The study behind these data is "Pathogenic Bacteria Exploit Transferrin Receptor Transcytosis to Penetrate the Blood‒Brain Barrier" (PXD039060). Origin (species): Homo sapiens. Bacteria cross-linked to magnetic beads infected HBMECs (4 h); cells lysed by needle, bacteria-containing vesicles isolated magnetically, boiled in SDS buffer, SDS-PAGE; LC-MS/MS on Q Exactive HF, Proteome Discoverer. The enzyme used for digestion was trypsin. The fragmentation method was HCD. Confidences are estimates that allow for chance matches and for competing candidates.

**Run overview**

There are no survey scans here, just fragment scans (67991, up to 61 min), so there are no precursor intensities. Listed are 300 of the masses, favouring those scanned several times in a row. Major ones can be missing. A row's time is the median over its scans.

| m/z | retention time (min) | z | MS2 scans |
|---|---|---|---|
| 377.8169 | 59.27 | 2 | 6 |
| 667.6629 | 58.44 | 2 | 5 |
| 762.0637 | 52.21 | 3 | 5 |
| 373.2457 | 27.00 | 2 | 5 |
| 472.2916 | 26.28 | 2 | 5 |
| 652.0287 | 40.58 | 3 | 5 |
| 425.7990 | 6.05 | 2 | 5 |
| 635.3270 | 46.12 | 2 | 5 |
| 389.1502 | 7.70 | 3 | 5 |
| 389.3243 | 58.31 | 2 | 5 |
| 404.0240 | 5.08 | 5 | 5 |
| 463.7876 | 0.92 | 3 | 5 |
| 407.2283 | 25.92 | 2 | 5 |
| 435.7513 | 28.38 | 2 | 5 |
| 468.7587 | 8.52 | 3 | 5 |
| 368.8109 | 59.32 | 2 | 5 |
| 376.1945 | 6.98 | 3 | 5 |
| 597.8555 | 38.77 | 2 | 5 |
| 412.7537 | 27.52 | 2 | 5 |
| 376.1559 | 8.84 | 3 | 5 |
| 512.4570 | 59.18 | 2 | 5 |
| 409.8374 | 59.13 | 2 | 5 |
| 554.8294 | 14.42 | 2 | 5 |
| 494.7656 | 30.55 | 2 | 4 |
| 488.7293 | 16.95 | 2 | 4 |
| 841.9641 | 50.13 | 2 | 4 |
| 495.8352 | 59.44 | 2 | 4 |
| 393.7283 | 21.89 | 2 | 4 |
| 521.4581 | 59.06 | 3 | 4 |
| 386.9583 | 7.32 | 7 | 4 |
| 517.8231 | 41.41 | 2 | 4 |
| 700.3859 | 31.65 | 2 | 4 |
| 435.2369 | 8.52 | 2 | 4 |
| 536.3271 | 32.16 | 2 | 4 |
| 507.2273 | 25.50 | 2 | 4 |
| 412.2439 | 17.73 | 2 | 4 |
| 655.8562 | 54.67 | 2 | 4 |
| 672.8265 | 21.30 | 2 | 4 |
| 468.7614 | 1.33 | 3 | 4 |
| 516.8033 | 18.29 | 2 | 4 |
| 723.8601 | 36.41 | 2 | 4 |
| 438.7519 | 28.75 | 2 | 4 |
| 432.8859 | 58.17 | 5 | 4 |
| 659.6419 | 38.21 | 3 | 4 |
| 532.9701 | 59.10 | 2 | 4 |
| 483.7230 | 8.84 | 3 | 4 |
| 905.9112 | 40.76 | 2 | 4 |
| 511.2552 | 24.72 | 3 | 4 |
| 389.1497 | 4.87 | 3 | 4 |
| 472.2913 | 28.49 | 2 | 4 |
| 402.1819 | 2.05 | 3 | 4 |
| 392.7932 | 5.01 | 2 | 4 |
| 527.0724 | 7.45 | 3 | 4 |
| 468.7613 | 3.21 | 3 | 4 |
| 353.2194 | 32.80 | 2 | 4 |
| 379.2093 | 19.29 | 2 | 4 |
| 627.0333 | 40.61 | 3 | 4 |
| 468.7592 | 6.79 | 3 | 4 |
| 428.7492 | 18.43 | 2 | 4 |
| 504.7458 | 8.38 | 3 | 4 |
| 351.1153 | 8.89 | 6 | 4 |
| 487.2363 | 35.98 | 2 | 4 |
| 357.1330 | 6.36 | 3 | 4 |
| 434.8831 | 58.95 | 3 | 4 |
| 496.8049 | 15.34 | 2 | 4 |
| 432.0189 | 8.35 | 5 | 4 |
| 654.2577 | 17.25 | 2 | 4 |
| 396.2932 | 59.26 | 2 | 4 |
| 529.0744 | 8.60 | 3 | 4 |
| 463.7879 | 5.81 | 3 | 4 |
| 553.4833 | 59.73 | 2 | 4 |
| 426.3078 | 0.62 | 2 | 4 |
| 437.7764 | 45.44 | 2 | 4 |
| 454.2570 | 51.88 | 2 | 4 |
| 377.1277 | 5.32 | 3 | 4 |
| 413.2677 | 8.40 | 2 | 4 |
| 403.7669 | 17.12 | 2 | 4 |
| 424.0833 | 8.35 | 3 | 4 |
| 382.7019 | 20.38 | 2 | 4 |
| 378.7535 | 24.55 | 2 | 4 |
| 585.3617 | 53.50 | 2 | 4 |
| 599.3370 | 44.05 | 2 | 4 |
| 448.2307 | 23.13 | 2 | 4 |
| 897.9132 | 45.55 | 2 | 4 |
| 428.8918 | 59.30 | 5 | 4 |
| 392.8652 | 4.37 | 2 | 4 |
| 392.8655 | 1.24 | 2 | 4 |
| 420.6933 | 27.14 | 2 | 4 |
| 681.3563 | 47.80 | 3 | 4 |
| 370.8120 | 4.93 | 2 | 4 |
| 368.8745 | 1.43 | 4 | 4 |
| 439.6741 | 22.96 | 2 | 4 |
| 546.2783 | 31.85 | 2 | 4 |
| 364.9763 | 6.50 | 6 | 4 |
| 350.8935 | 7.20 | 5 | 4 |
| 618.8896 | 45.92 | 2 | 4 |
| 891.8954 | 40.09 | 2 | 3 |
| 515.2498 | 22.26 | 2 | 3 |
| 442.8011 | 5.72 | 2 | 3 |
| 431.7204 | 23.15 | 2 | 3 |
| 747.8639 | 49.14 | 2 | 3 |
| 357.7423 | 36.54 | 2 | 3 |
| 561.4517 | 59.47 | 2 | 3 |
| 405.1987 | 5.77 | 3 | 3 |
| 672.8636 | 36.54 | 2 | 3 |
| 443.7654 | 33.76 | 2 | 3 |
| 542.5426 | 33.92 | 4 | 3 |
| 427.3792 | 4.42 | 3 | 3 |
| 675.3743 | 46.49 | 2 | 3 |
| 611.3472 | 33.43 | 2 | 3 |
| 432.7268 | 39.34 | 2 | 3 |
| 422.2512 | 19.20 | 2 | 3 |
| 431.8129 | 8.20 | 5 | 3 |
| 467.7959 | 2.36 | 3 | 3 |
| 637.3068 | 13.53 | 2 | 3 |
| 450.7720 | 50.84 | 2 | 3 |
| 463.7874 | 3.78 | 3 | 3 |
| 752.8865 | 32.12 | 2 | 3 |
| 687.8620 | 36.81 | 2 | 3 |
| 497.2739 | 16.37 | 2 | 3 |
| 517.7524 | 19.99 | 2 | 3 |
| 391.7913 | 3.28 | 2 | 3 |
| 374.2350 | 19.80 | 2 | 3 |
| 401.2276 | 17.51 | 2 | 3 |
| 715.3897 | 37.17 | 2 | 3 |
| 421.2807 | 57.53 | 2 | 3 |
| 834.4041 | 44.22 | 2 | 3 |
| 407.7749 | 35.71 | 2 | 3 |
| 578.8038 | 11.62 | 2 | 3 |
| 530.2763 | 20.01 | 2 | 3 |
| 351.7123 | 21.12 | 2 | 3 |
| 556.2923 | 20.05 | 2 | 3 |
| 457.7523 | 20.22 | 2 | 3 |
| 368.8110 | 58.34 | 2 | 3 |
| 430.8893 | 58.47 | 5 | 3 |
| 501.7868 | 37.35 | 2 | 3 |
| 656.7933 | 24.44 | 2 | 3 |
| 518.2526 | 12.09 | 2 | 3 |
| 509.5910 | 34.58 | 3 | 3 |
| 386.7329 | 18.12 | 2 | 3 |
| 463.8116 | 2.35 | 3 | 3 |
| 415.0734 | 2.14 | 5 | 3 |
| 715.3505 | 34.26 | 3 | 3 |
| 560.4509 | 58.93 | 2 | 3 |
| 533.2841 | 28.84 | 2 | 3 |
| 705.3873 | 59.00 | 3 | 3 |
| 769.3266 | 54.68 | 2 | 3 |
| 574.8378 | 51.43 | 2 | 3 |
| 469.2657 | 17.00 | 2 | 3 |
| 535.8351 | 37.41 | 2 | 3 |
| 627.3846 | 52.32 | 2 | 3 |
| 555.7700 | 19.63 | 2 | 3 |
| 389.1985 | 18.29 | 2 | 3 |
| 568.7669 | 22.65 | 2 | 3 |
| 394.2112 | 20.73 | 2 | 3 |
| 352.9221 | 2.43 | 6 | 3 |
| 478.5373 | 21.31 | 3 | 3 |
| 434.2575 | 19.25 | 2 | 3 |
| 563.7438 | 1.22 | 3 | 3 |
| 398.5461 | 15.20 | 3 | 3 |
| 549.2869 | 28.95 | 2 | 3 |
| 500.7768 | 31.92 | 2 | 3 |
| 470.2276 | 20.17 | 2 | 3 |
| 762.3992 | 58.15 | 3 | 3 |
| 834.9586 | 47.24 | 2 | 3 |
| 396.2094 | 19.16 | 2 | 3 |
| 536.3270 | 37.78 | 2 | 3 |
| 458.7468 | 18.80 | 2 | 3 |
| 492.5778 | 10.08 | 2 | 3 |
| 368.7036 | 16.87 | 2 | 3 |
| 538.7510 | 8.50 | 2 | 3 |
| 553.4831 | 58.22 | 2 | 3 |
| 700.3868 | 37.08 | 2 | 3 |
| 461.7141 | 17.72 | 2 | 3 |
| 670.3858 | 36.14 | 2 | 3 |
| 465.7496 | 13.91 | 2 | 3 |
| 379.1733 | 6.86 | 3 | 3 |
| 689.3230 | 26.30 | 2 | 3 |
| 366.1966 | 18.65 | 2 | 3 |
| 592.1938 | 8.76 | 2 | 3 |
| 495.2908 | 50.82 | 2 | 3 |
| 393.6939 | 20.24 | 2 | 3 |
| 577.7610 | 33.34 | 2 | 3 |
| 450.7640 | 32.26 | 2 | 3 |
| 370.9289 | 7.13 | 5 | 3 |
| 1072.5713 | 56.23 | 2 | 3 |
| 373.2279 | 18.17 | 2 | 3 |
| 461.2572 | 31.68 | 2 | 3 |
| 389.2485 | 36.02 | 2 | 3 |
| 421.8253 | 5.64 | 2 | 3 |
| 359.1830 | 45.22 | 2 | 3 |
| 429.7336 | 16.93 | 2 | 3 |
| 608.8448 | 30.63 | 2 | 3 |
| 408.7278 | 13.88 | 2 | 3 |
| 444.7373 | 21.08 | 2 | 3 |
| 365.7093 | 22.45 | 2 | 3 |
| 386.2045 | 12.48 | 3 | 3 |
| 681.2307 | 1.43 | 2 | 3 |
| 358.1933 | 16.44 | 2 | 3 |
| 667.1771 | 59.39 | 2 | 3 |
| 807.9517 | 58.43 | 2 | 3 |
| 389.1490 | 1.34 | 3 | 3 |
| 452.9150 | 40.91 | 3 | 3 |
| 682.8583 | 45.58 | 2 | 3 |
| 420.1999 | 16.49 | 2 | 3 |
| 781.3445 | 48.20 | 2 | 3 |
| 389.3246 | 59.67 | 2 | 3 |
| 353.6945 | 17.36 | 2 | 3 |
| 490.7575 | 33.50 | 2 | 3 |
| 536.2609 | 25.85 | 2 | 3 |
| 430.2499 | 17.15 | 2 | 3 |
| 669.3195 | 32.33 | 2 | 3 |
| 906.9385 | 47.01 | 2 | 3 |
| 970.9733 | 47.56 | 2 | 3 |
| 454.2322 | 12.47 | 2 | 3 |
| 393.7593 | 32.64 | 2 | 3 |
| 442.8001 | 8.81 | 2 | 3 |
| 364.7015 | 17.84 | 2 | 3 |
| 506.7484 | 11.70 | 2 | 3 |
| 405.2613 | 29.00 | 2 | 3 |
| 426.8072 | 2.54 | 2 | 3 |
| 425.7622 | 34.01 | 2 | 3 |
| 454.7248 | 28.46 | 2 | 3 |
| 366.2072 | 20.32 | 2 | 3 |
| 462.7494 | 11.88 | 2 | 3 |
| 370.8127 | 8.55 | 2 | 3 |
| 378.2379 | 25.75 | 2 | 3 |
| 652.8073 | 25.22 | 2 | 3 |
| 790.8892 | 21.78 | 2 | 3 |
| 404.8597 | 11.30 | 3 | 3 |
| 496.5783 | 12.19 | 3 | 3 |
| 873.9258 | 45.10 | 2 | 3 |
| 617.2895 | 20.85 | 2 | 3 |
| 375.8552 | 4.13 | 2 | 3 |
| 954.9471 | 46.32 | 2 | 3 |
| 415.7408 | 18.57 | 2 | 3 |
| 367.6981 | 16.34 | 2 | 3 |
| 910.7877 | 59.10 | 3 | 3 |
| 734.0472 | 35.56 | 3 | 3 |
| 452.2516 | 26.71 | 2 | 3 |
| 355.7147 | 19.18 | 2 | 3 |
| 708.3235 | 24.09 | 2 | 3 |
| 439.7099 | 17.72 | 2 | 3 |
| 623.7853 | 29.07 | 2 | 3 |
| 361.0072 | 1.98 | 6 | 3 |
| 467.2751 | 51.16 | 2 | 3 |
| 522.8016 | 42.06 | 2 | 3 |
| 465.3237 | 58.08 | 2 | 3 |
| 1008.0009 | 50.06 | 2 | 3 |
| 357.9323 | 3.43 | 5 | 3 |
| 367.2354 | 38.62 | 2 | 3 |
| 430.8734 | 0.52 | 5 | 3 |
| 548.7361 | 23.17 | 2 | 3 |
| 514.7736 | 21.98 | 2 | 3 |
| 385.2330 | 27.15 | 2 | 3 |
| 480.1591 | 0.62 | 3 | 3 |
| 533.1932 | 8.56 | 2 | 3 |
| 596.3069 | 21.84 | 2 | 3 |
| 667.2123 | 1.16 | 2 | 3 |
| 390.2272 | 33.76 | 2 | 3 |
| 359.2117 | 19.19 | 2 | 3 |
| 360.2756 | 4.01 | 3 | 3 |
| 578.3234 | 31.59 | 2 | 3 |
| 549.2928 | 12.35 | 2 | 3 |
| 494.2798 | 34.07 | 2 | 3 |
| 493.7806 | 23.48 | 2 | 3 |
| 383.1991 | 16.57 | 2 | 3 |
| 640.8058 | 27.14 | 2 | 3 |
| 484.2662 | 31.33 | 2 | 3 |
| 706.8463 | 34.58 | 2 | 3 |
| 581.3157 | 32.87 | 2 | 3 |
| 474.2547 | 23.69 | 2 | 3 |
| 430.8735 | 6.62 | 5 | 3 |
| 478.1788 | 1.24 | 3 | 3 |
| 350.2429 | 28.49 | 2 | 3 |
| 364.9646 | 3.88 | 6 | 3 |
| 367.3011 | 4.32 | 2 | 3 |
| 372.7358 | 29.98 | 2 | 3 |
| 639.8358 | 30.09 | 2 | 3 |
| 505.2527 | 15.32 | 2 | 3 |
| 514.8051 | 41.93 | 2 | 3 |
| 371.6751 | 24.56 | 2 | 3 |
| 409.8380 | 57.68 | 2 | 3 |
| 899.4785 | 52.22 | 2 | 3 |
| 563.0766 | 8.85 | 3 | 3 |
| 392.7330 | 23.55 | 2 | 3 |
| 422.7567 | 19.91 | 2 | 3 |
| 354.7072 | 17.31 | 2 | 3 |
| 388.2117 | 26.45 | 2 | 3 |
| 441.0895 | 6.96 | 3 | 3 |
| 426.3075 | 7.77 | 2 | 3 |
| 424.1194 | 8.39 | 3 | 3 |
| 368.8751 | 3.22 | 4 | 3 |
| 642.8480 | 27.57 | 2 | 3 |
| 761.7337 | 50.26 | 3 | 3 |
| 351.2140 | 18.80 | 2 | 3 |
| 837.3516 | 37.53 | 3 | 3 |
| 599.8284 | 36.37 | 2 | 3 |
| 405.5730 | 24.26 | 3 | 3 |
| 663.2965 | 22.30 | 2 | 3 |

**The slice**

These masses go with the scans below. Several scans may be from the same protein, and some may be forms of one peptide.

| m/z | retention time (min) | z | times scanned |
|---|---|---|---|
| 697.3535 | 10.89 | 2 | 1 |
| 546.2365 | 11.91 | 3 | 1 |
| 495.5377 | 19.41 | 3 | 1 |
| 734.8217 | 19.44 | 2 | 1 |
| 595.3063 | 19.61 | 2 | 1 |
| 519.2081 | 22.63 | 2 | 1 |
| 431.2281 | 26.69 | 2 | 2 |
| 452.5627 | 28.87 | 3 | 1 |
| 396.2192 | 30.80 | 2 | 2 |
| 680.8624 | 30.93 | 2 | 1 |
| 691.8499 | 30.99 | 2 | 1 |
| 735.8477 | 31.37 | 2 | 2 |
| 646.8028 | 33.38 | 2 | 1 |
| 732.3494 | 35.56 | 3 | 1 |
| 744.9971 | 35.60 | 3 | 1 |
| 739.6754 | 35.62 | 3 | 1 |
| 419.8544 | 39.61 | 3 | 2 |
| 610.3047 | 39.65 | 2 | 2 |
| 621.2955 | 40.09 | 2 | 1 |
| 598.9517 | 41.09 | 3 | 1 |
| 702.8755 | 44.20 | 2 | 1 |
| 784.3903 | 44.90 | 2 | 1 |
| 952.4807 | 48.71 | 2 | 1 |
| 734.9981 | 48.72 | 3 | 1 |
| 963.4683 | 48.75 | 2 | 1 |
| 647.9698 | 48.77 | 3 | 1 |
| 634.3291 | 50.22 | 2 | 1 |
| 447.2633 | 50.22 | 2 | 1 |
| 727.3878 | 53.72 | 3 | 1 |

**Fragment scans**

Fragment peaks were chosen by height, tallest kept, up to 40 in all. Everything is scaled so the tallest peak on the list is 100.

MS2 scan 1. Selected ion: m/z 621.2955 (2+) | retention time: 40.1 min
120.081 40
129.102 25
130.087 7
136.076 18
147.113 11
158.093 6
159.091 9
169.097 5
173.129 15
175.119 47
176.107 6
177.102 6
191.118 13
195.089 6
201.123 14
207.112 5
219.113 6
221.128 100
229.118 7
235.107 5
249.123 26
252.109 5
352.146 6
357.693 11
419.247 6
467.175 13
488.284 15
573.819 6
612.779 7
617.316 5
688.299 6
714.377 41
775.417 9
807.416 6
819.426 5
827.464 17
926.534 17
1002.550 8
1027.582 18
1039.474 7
Annotated peaks:
  175.12 y1
  419.25 y3
  775.42 y6
  201.12 b2
  352.15 b3
  467.18 b4
  158.09 y1-NH3
  173.13 a2
  612.78 precursor-NH3(2+)
Call: SLEDQVEMLR plus a sodium ion in place of a proton (+21.982 Da), site not determined (prob. 90%)

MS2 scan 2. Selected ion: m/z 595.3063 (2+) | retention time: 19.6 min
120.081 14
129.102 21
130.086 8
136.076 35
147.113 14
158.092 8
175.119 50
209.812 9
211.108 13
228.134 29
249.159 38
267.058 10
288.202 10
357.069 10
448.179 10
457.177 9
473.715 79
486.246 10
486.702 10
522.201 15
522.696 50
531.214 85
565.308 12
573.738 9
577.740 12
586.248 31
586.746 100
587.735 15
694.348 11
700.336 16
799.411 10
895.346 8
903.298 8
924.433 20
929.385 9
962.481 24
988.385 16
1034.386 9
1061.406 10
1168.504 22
Annotated peaks:
  147.11 y1
  486.25 y4
  700.34 y6
  799.41 y7
  962.48 y8
  228.13 b2
  129.10 y1-H2O
  130.09 y1-NH3
  211.11 b2-NH3
  136.08 imm. Y
Call: VQYVVDHAMK (prob. 99%)

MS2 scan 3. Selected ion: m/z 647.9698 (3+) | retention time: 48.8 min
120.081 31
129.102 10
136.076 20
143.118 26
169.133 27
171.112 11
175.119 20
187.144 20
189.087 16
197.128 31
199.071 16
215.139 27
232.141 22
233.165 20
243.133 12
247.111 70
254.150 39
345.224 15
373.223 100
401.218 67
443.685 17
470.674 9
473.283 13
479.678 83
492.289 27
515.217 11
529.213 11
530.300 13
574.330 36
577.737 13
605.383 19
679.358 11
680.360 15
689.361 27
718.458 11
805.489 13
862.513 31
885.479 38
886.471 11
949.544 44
Annotated peaks:
  175.12 y1
  473.28 y5
  574.33 y6
  689.36 y7
  885.48 y9
  171.11 b2
  143.12 a2
Call: GLLSDSMTDVPVDTGVAAR with a potassium ion in place of a proton (+37.956 Da) (unlocalised) (prob. 40%) or something else (prob. 60%)

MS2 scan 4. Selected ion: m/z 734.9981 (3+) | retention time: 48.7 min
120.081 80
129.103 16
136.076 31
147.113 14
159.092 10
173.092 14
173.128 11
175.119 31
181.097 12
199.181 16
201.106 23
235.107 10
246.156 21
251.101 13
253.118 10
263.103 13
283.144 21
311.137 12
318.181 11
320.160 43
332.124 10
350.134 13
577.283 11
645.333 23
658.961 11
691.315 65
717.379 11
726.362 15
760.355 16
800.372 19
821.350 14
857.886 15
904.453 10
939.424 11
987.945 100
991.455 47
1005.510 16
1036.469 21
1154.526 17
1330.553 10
Annotated peaks:
  175.12 y1
  246.16 y2
  645.33 y6
  760.36 y7
  800.37 y14(2+)
  857.89 y15(2+)
  939.42 y16(2+)
  987.95 y17(2+)
  658.96 y17(3+)
  1036.47 y18(2+)
  691.32 y18(3+)
  201.11 a2
  120.08 imm. F
  136.08 imm. Y
Call: MPPYDEQTQAFIDAAQEAR and a sodium ion in place of a proton (+21.982 Da), position not fixed by the fragments (prob. 90%)

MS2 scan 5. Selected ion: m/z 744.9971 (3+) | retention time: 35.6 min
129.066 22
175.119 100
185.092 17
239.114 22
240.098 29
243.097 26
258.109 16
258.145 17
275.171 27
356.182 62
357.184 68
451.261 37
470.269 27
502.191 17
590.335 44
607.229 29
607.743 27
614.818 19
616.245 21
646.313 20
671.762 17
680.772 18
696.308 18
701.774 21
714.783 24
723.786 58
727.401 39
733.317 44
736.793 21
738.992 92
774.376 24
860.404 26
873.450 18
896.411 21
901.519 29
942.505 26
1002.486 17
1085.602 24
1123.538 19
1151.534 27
Annotated peaks:
  175.12 y1
  646.31 y5
  774.38 y6
  873.45 y7
  1002.49 y8
  258.11 b2
  502.19 b8(2+)
  616.25 b10(2+)
  680.77 b11(2+)
  240.10 b2-H2O
  607.74 b10-NH3(2+)
  671.76 b11-H2O(2+)
  738.99 precursor-H2O(3+)
Call: EQQEAIEHIDEVQNEIDR and a calcium ion in place of two protons (+37.947 Da), position not fixed by the fragments (prob. 40%) or something else (prob. 60%)

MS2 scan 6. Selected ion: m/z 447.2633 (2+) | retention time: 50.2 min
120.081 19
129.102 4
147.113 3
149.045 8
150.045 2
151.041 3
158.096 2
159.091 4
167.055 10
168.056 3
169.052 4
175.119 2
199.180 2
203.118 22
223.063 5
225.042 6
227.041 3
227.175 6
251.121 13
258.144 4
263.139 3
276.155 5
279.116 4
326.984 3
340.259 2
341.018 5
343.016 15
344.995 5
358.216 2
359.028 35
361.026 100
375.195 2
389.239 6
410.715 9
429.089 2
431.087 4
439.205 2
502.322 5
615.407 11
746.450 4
Annotated peaks:
  147.11 y1
  276.16 y2
  389.24 y3
  502.32 y4
  615.41 y5
  746.45 y6
  279.12 b2
  129.10 y1-H2O
  258.14 y2-H2O
  251.12 a2
  340.26 int. LLL
  358.22 int. MLL
  120.08 imm. F
Call: FMLLLEK (prob. 98%)

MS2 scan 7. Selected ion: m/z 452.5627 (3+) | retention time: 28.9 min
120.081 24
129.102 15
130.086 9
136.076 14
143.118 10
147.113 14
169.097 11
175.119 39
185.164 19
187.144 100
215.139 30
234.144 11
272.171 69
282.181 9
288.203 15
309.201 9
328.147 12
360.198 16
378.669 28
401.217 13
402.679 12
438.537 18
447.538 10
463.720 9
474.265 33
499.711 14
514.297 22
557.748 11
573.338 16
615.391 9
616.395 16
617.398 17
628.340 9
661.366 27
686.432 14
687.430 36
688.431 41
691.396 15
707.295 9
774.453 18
Annotated peaks:
  175.12 y1
  272.17 y2
  401.22 y3
  514.30 y4
  661.37 y5
  774.45 y6
  120.08 imm. F
Call: NDSQHLFIEPR (prob. 99%)

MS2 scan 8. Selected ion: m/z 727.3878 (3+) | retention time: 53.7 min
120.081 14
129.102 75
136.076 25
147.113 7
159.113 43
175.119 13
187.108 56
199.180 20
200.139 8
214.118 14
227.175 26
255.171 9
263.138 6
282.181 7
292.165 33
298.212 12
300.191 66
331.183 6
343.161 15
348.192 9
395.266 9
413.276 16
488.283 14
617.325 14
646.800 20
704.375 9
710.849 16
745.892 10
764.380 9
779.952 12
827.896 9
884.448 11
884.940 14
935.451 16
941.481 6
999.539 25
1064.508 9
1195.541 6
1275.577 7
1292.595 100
Annotated peaks:
  175.12 y1
  488.28 y4
  617.33 y5
  935.45 y8
  1064.51 y9
  1195.54 y10
  1292.60 y11
  646.80 y11(2+)
  710.85 y12(2+)
  827.90 y14(2+)
  884.45 y15(2+)
  187.11 b2
  300.19 b3
  413.28 b4
  1275.58 y11-NH3
  282.18 b3-H2O
  395.27 b4-H2O
  159.11 a2
  199.18 int. LL-CO
  227.18 int. LL
  292.17 int. YK
  298.21 int. LLA
  348.19 int. LAY
  120.08 imm. F
  136.08 imm. Y
Call: SVLLLAYKPMEGNFEEIAR (prob. 99%)

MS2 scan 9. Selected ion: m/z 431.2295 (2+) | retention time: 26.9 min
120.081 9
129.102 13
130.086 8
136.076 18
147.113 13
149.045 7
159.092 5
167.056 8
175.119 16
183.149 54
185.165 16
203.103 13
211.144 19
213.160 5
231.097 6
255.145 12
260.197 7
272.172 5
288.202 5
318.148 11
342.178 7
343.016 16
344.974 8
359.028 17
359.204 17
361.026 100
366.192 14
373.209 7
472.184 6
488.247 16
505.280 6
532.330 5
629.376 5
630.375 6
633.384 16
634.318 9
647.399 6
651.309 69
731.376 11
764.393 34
Annotated peaks:
  175.12 y1
  272.17 y2
  359.20 y3
  488.25 y4
  651.31 y5
  764.39 y6
  211.14 b2
  255.15 y2-NH3
  342.18 y3-NH3
  183.15 a2
  136.08 imm. Y
Call: PLYESPR (prob. 99%)

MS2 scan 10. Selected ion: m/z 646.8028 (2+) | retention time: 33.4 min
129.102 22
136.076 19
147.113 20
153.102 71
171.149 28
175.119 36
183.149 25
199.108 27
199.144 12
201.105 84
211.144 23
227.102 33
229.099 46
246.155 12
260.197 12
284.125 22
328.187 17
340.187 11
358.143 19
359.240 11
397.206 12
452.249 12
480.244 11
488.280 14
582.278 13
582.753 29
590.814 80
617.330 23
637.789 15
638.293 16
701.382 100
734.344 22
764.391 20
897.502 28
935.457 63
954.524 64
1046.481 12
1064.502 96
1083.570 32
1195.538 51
Against scan 8, the neutral mass is about 887.55 Da lighter. The peaks in common include that scan's y1, y4, y5, y8, y9 and y10.
Annotated peaks:
  175.12 y1
  246.16 y2
  359.24 y3
  488.28 y4
  617.33 y5
  764.39 y6
  935.46 y8
  1064.50 y9
  1195.54 y10
  229.10 b2
  358.14 b3
  1046.48 y9-H2O
  201.11 a2
  637.79 precursor-H2O(2+)
  638.29 precursor-NH3(2+)
Call: PMEGNFEEIAR (prob. 99%)

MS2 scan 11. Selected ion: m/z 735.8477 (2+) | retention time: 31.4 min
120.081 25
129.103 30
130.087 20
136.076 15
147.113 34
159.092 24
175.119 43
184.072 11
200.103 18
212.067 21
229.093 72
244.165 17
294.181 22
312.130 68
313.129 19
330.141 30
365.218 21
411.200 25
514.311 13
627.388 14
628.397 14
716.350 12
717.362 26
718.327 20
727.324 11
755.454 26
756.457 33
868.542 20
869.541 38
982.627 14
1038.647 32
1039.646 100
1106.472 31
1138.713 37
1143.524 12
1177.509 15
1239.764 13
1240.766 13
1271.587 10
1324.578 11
Annotated peaks:
  147.11 y1
  294.18 y2
  365.22 y3
  1143.52 y10
  1271.59 y11
  200.10 b2
  1106.47 b10
  1177.51 b11
  1324.58 b12
  129.10 y1-H2O
  130.09 y1-NH3
  120.08 imm. F
Call: AQQEQELAADAFK with a sodium ion in place of a proton (+21.982 Da) (unlocalised) (prob. 40%) or something else (prob. 60%)

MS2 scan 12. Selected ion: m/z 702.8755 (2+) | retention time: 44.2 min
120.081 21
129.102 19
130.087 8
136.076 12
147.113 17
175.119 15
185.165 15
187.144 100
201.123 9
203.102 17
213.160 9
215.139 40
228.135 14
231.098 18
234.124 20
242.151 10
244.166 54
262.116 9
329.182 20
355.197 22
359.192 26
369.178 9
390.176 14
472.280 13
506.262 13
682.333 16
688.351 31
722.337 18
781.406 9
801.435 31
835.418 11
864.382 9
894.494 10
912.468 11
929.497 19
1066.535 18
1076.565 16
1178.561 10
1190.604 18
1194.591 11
Annotated peaks:
  147.11 y1
  244.17 y2
  472.28 y4
  688.35 y6
  801.44 y7
  929.50 y8
  1076.57 y9
  1190.60 y10
  215.14 b2
  329.18 b3
  129.10 y1-H2O
  130.09 y1-NH3
  355.20 y3-H2O
  912.47 y8-NH3
  187.14 a2
  201.12 int. IS
  228.14 int. LN
  234.12 int. NF-CO
  242.15 int. QI
  262.12 int. NF
  390.18 int. NFQ
  120.08 imm. F
Call: TLNFQISEVEPK (prob. 99%)

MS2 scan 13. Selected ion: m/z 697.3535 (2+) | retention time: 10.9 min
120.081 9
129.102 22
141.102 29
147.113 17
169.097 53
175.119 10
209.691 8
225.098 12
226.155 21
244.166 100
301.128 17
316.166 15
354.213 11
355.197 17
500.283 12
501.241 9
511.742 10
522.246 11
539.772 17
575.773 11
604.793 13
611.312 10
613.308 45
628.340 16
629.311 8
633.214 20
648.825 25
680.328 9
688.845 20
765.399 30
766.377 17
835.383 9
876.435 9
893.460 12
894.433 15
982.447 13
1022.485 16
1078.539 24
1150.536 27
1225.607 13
Annotated peaks:
  147.11 y1
  244.17 y2
  500.28 y4
  628.34 y5
  765.40 y6
  893.46 y7
  1078.54 y9
  539.77 y9(2+)
  1225.61 y10
  613.31 y10(2+)
  648.83 y11(2+)
  169.10 b2
  316.17 b3
  501.24 b5
  1022.49 b9
  511.74 b9(2+)
  1150.54 b10
  575.77 b10(2+)
  129.10 y1-H2O
  226.16 y2-H2O
  354.21 y3-H2O
  355.20 y3-NH3
  611.31 y5-NH3
  876.44 y7-NH3
  604.79 y10-NH3(2+)
  141.10 a2
  688.85 precursor-NH3(2+)
  522.25 int. QQHQ
  120.08 imm. F
Call: PAFGQQHQQQPK (prob. 99%)

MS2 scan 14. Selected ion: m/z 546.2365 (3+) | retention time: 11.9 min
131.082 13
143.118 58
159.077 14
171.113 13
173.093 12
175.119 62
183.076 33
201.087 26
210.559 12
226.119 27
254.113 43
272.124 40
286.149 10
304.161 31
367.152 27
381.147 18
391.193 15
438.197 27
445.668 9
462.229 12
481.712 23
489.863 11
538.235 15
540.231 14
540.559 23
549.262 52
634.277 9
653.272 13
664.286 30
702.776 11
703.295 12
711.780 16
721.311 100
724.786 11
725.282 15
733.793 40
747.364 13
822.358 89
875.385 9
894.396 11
Annotated peaks:
  175.12 y1
  304.16 y2
  634.28 y5
  747.36 y6
  733.79 y12(2+)
  171.11 b2
  381.15 b7(2+)
  445.67 b8(2+)
  286.15 y2-H2O
  724.79 y12-H2O(2+)
  725.28 y12-NH3(2+)
  143.12 a2
  540.23 precursor-H2O(3+)
  540.56 precursor-NH3(3+)
Call: AVTEQGHELSNEER + a calcium ion in place of two protons (+37.947 Da) (site open) (prob. 40%) or something else (prob. 60%)

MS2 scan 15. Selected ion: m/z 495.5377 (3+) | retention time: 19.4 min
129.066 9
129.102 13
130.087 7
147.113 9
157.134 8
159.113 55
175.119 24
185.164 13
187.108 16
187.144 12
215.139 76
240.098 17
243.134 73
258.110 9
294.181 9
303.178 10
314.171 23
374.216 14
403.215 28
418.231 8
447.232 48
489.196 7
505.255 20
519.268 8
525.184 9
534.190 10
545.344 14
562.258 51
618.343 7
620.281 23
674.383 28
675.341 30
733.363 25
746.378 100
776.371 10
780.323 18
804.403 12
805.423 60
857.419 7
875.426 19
Annotated peaks:
  147.11 y1
  418.23 y4
  534.19 b9(2+)
  129.10 y1-H2O
  130.09 y1-NH3
  525.18 b9-H2O(2+)
Call: EFHLNESGDPSSK plus a calcium ion in place of two protons (+37.947 Da), site not determined (prob. 30%) or something else (prob. 70%)

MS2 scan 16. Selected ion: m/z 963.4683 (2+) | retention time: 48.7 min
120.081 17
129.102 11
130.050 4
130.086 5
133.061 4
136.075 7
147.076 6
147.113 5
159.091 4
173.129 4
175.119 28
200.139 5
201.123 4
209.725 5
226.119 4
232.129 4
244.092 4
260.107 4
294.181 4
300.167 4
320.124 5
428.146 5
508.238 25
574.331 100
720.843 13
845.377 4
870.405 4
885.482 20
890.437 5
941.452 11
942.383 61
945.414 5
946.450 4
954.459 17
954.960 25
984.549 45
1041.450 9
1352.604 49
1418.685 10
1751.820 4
Annotated peaks:
  175.12 y1
  574.33 y6
  885.48 y9
  984.55 y10
  1418.69 y14
  508.24 b5
  942.38 b9
  1041.45 b10
  1352.60 b13
  1751.82 b18
  300.17 y3-NH3
  954.46 precursor-H2O(2+)
  954.96 precursor-NH3(2+)
  173.13 int. LS-CO
  201.12 int. LS
Call: GLLSDSMTDVPVDTGVAAR and a sodium ion in place of a proton (+21.982 Da), position not fixed by the fragments (prob. 40%) or something else (prob. 60%)

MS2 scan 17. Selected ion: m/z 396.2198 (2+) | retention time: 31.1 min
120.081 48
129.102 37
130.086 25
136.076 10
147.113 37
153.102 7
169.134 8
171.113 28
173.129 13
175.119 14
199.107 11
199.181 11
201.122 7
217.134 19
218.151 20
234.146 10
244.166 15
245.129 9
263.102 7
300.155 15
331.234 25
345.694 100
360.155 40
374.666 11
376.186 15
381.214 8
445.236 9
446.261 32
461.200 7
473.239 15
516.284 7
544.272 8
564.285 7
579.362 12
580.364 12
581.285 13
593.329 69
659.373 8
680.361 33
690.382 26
Annotated peaks:
  147.11 y1
  218.15 y2
  331.23 y3
  446.26 y4
  593.33 y5
  690.38 y6
  345.69 y6(2+)
  199.11 b2
  461.20 b4
  129.10 y1-H2O
  130.09 y1-NH3
  201.12 y2-NH3
  171.11 a2
  217.13 int. PF-CO
  245.13 int. PF
  263.10 int. FD
  300.16 int. DLA
  360.16 int. PFD
  376.19 int. FDL
  473.24 int. PFDL
  544.27 int. PFDLA
  120.08 imm. F
Call: TPFDLAK (prob. 99%)

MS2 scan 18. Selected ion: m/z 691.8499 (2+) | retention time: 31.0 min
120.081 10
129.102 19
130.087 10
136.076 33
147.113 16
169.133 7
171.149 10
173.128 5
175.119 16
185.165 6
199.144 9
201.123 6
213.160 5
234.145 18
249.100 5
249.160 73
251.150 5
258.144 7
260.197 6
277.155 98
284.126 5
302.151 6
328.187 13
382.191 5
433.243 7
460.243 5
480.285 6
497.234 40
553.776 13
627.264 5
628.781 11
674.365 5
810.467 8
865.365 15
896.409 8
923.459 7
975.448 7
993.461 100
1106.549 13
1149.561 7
Annotated peaks: no assignments
Call: unknown

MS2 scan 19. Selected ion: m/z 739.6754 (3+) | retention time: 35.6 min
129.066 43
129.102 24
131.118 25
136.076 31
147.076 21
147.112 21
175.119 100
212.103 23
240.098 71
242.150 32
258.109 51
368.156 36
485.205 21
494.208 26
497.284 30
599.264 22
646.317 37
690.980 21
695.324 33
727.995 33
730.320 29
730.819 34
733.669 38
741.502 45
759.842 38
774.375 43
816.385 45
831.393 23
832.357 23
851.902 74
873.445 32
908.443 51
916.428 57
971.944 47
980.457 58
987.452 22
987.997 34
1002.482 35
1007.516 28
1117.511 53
Annotated peaks:
  175.12 y1
  646.32 y5
  774.38 y6
  873.45 y7
  1002.48 y8
  1117.51 y9
  759.84 y12(2+)
  816.39 y13(2+)
  851.90 y14(2+)
  916.43 y15(2+)
  980.46 y16(2+)
  258.11 b2
  494.21 b8(2+)
  971.94 y16-NH3(2+)
  240.10 b2-H2O
  368.16 b3-H2O
  485.21 b8-H2O(2+)
  599.26 b10-H2O(2+)
  733.67 precursor-H2O(3+)
Call: EQQEAIEHIDEVQNEIDR + a sodium ion in place of a proton (+21.982 Da) (site open) (prob. 90%)

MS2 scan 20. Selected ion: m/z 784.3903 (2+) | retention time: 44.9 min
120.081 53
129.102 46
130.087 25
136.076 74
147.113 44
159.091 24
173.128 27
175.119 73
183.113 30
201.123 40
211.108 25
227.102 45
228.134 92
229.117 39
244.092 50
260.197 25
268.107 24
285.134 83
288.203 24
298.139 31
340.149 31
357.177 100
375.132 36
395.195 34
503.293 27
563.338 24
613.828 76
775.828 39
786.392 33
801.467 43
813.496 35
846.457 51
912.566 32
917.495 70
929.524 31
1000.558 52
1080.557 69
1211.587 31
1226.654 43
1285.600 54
Annotated peaks:
  147.11 y1
  260.20 y2
  846.46 y7
  917.50 y8
  1080.56 y9
  1211.59 y10
  228.13 b2
  357.18 b3
  129.10 y1-H2O
  130.09 y1-NH3
  211.11 b2-NH3
  340.15 b3-NH3
  375.13 int. NEM
  136.08 imm. Y
Call: INEMYASLQEELK (prob. 99%)

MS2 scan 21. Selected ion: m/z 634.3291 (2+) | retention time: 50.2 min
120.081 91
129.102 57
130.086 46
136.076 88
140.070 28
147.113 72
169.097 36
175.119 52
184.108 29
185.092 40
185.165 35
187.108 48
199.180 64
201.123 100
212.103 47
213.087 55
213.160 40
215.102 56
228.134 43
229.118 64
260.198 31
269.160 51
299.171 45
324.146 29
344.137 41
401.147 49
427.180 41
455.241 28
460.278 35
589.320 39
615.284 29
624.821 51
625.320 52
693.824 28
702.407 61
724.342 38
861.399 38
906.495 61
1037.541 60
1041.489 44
Annotated peaks: no assignments
Call: no peptide assigned

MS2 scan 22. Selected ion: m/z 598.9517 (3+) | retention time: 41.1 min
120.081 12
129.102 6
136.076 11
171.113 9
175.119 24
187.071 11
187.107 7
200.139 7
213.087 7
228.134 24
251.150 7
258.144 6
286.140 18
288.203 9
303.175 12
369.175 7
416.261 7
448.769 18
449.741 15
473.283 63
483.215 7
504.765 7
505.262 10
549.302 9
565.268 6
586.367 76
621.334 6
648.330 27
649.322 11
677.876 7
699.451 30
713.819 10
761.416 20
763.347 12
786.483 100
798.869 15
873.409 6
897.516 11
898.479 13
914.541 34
Annotated peaks:
  175.12 y1
  288.20 y2
  713.82 y12(2+)
  763.35 y13(2+)
  798.87 y14(2+)
  565.27 y15(3+)
  171.11 a2
Call: TPAVEGLTEAEEEELR with a sodium ion in place of a proton (+21.982 Da); the site is not settled (prob. 40%) or something else (prob. 60%)

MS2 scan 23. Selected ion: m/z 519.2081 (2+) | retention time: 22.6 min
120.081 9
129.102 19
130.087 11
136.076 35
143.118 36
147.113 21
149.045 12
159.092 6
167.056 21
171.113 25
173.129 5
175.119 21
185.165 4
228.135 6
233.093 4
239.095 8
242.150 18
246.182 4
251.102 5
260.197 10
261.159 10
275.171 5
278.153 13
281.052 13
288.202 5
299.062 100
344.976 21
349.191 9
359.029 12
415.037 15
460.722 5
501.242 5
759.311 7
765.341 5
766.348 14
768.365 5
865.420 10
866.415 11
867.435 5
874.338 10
Annotated peaks:
  147.11 y1
  278.15 y2
  349.19 y3
  759.31 y7
  874.34 y8
  129.10 y1-H2O
  130.09 y1-NH3
  251.10 a2
  136.08 imm. Y
Call: YDDMAAAMK + a sodium ion in place of a proton (+21.982 Da) (site open) (prob. 90%)

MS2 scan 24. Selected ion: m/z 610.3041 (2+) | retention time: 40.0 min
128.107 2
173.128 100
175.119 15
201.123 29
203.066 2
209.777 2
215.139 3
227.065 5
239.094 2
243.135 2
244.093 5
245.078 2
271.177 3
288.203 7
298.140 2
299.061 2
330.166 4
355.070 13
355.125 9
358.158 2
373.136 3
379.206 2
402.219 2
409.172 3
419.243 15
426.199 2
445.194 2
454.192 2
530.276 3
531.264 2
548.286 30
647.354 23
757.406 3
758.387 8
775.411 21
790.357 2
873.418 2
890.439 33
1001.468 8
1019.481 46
Relative to scan 1, this peptide measures about 21.98 Da lighter. Recurring here: scan 1's b2, y1, y3 and y6. Shifted by that mass: scan 1's b3 to 330.17, b4 to 445.19.
Annotated peaks:
  175.12 y1
  288.20 y2
  419.24 y3
  548.29 y4
  647.35 y5
  775.41 y6
  890.44 y7
  1019.48 y8
  201.12 b2
  330.17 b3
  445.19 b4
  271.18 y2-NH3
  402.22 y3-NH3
  530.28 y4-H2O
  531.26 y4-NH3
  757.41 y6-H2O
  758.39 y6-NH3
  379.21 y6-H2O(2+)
  873.42 y7-NH3
  1001.47 y8-H2O
  173.13 a2
  215.14 int. LE-CO
  227.07 int. ED-H2O
  243.14 int. LE
  244.09 int. DQ
  245.08 int. ED
  355.13 int. EDQ-H2O
  358.16 int. LED
  373.14 int. EDQ
Call: SLEDQVEMLR (prob. 99%)

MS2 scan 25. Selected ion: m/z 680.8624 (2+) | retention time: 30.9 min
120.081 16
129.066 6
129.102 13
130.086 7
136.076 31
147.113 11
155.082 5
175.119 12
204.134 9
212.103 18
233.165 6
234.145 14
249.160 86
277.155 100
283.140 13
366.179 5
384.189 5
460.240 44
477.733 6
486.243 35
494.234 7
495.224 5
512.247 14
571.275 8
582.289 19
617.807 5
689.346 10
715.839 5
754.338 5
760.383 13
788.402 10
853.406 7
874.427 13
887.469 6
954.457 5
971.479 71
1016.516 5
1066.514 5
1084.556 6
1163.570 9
Annotated peaks:
  147.11 y1
  234.15 y2
  460.24 y4
  689.35 y6
  760.38 y7
  874.43 y8
  971.48 y9
  486.24 y9(2+)
  1084.56 y10
  277.16 b2
  129.10 y1-H2O
  130.09 y1-NH3
  571.28 y5-NH3
  954.46 y9-NH3
  477.73 y9-NH3(2+)
  249.16 a2
  212.10 int. PN
  283.14 int. PNA
  384.19 int. PNAT
  512.25 int. PNATQ
  136.08 imm. Y
Call: YLIPNATQPESK (prob. 99%)

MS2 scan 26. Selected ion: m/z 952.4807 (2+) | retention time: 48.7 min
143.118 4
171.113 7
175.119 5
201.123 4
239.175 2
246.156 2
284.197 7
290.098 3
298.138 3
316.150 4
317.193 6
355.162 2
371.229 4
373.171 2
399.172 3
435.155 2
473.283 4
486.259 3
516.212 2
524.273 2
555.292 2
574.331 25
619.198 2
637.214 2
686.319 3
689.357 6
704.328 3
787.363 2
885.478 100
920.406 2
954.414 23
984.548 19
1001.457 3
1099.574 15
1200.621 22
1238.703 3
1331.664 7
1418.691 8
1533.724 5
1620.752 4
Annotated peaks:
  175.12 y1
  246.16 y2
  317.19 y3
  473.28 y5
  574.33 y6
  689.36 y7
  885.48 y9
  984.55 y10
  1099.57 y11
  1200.62 y12
  1331.66 y13
  1418.69 y14
  1533.72 y15
  1620.75 y16
  171.11 b2
  284.20 b3
  371.23 b4
  486.26 b5
  704.33 b7
  920.41 b9
  686.32 b7-H2O
  787.36 b8-H2O
  1001.46 b10-H2O
  143.12 a2
  201.12 int. LS
  290.10 int. SDS
  298.14 int. LSD-H2O
  316.15 int. LSD
  373.17 int. VDTG
  435.16 int. DSMT
Call: GLLSDSMTDVPVDTGVAAR (prob. 99%)

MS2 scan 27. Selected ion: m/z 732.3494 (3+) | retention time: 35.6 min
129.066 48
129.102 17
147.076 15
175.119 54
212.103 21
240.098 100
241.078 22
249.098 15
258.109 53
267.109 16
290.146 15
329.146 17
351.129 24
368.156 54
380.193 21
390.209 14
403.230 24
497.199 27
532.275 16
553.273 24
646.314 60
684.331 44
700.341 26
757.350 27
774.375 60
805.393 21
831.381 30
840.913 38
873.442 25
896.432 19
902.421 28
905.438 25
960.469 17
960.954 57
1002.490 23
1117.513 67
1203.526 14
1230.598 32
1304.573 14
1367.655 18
Compared with scan 19, this peptide measures about 21.98 Da lighter. Recurring here: scan 19's b2, y1, y5, y6, y7, y8 and y9. Moved by the same mass, divided by the ion's charge: scan 19's y13(2+) to 805.39, y14(2+) to 840.91, y15(2+) to 905.44.
Annotated peaks:
  175.12 y1
  290.15 y2
  403.23 y3
  532.28 y4
  646.31 y5
  774.38 y6
  873.44 y7
  1002.49 y8
  1117.51 y9
  1230.60 y10
  1367.66 y11
  684.33 y11(2+)
  805.39 y13(2+)
  840.91 y14(2+)
  905.44 y15(2+)
  258.11 b2
  757.35 y6-NH3
  896.43 y15-H2O(2+)
  960.95 y16-NH3(2+)
  240.10 b2-H2O
  368.16 b3-H2O
  497.20 b4-H2O
  1304.57 b11-H2O
  249.10 int. EH-H2O
  267.11 int. EH
  329.15 int. QEA
  380.19 int. IEH
Call: EQQEAIEHIDEVQNEIDR (prob. 99%)
Probable second peptide in the scan: EMNDAAMFYTNR [z=2] - y3 390.21, y4 553.27, y5 700.34, y6 831.38, y7 902.42

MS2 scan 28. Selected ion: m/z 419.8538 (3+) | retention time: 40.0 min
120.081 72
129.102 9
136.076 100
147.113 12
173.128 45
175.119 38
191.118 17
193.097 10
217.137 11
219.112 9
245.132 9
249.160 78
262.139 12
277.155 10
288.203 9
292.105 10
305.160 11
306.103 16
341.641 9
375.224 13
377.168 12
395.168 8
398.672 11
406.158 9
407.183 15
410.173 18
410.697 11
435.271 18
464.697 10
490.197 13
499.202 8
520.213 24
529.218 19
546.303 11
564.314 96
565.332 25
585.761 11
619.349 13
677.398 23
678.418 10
Annotated peaks:
  175.12 y1
  288.20 y2
  464.70 y7(2+)
  529.22 y8(2+)
  585.76 y9(2+)
  520.21 y8-H2O(2+)
  173.13 a2
Call: SLEDQVEMLR plus a calcium ion in place of two protons (+37.947 Da), site not determined (prob. 90%)

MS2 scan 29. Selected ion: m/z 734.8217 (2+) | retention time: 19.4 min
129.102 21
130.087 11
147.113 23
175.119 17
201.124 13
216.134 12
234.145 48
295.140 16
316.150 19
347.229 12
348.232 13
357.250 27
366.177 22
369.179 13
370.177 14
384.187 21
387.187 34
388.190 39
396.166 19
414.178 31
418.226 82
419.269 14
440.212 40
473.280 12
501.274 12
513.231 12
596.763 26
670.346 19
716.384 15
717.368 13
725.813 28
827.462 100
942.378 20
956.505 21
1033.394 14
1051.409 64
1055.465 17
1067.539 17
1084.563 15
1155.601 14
Annotated peaks:
  147.11 y1
  234.15 y2
  418.23 y4
  942.38 y9
  1055.47 y10
  596.76 y11(2+)
  414.18 b3
  1051.41 b9
  129.10 y1-H2O
  130.09 y1-NH3
  216.13 y2-H2O
  396.17 b3-H2O
  1033.39 b9-H2O
  725.81 precursor-H2O(2+)
Call: EFHLNESGDPSSK with a sodium ion in place of a proton (+21.982 Da) (unlocalised) (prob. 90%)

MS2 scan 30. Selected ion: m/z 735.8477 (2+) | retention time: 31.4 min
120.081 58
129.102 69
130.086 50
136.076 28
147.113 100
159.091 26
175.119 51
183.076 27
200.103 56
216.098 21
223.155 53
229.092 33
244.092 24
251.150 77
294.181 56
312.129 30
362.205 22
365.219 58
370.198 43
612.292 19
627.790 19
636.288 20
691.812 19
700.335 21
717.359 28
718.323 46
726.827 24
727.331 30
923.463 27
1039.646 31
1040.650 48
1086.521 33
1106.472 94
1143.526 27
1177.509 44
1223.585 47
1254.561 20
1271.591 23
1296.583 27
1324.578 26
Annotated peaks:
  147.11 y1
  294.18 y2
  365.22 y3
  1143.53 y10
  1271.59 y11
  200.10 b2
  1106.47 b10
  1177.51 b11
  1324.58 b12
  129.10 y1-H2O
  130.09 y1-NH3
  1254.56 y11-NH3
  627.79 y11-NH3(2+)
  691.81 y12-NH3(2+)
  183.08 b2-NH3
  1296.58 a12
  727.33 precursor-NH3(2+)
  120.08 imm. F
Call: AQQEQELAADAFK and a sodium ion in place of a proton (+21.982 Da), position not fixed by the fragments (prob. 90%)

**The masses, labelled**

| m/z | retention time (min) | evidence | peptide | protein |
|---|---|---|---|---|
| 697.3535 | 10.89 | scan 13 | PAFGQQHQQQPK | YLPM1 |
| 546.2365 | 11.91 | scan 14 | AVTEQGHELSNEER with a calcium ion in place of two protons (+37.947 Da); the site is not settled (only a guess) | YWHAB, if the peptide is right |
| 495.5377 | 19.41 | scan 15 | EFHLNESGDPSSK, carrying a calcium ion in place of two protons (+37.947 Da) at an undetermined site (only a guess) | SET (or a close relative), if the peptide is right |
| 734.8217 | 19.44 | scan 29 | EFHLNESGDPSSK with a sodium ion in place of a proton (+21.982 Da); the site is not settled | SET (or a close relative) |
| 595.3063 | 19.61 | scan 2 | VQYVVDHAMK | ANAPC1 |
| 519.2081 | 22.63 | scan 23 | YDDMAAAMK plus a sodium ion in place of a proton (+21.982 Da), site not determined | YWHAB (or a close relative) |
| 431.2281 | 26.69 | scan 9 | PLYESPR | DDB1 |
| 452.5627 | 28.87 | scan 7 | NDSQHLFIEPR | GEMIN5 |
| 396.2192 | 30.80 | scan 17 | TPFDLAK | TRIP4 |
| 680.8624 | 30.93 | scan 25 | YLIPNATQPESK | YWHAB |
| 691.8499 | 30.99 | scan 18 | not assigned | - |
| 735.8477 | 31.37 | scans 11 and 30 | AQQEQELAADAFK + a sodium ion in place of a proton (+21.982 Da) (site open) | PRKCSH |
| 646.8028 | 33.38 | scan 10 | PMEGNFEEIAR | DDB1 |
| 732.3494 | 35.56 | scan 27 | EQQEAIEHIDEVQNEIDR | SET (or a close relative) |
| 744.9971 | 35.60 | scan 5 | EQQEAIEHIDEVQNEIDR and a calcium ion in place of two protons (+37.947 Da), position not fixed by the fragments (only a guess) | SET (or a close relative), if the peptide is right |
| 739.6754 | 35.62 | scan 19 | EQQEAIEHIDEVQNEIDR plus a sodium ion in place of a proton (+21.982 Da), site not determined | SET (or a close relative) |
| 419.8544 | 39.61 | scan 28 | SLEDQVEMLR + a calcium ion in place of two protons (+37.947 Da) (site open) | PRKCSH |
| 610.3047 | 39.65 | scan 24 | SLEDQVEMLR | PRKCSH |
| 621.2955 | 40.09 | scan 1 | SLEDQVEMLR and a sodium ion in place of a proton (+21.982 Da), position not fixed by the fragments | PRKCSH |
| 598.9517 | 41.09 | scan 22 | TPAVEGLTEAEEEELR with a sodium ion in place of a proton (+21.982 Da); the site is not settled (only a guess) | TPD52L2, if the peptide is right |
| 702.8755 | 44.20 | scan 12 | TLNFQISEVEPK | NAA10 (or a close relative) |
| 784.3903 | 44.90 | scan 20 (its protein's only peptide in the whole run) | INEMYASLQEELK | ABRAXAS1 (rests on one peptide) |
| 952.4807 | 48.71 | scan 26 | GLLSDSMTDVPVDTGVAAR | TPD52L2 |
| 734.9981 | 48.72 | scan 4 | MPPYDEQTQAFIDAAQEAR + a sodium ion in place of a proton (+21.982 Da) (site open) | PRKCSH |
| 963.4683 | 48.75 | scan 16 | GLLSDSMTDVPVDTGVAAR with a sodium ion in place of a proton (+21.982 Da) (unlocalised) (only a guess) | TPD52L2, if the peptide is right |
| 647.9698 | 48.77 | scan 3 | GLLSDSMTDVPVDTGVAAR, carrying a potassium ion in place of a proton (+37.956 Da) at an undetermined site (only a guess) | TPD52L2, if the peptide is right |
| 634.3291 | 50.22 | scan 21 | not assigned | - |
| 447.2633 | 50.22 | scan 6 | FMLLLEK | DDB1 (or a close relative) |
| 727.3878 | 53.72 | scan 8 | SVLLLAYKPMEGNFEEIAR | DDB1 |

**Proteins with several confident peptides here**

- Scans 1, 4, 24, 28 and 30: 3 peptides of Glucosidase 2 subunit beta (PRKCSH, P14314). These scans cover residues 168-177, 207-219 and 356-374 of its 528 residues. Scan 11 may belong here too.
- Scans 6, 8, 9 and 10: 4 peptides of DNA damage-binding protein 1 (DDB1, Q16531). These scans cover residues 281-287, 716-722 and 929-947 of its 1140 residues. 1 of the peptides could also come from a close relative.
- Scans 19, 27 and 29: 2 peptides of Protein SET (SET, Q01105). These scans cover residues 40-57 and 155-167 of its 290 residues. Each could also come from a close relative. Scans 5 and 15 may belong here too.
- Scans 23 and 25: 2 peptides of 14-3-3 protein beta/alpha (YWHAB, P31946). These scans cover residues 21-29 and 106-117 of its 246 residues. 1 of the peptides could also come from a close relative. Scan 14 may belong here too.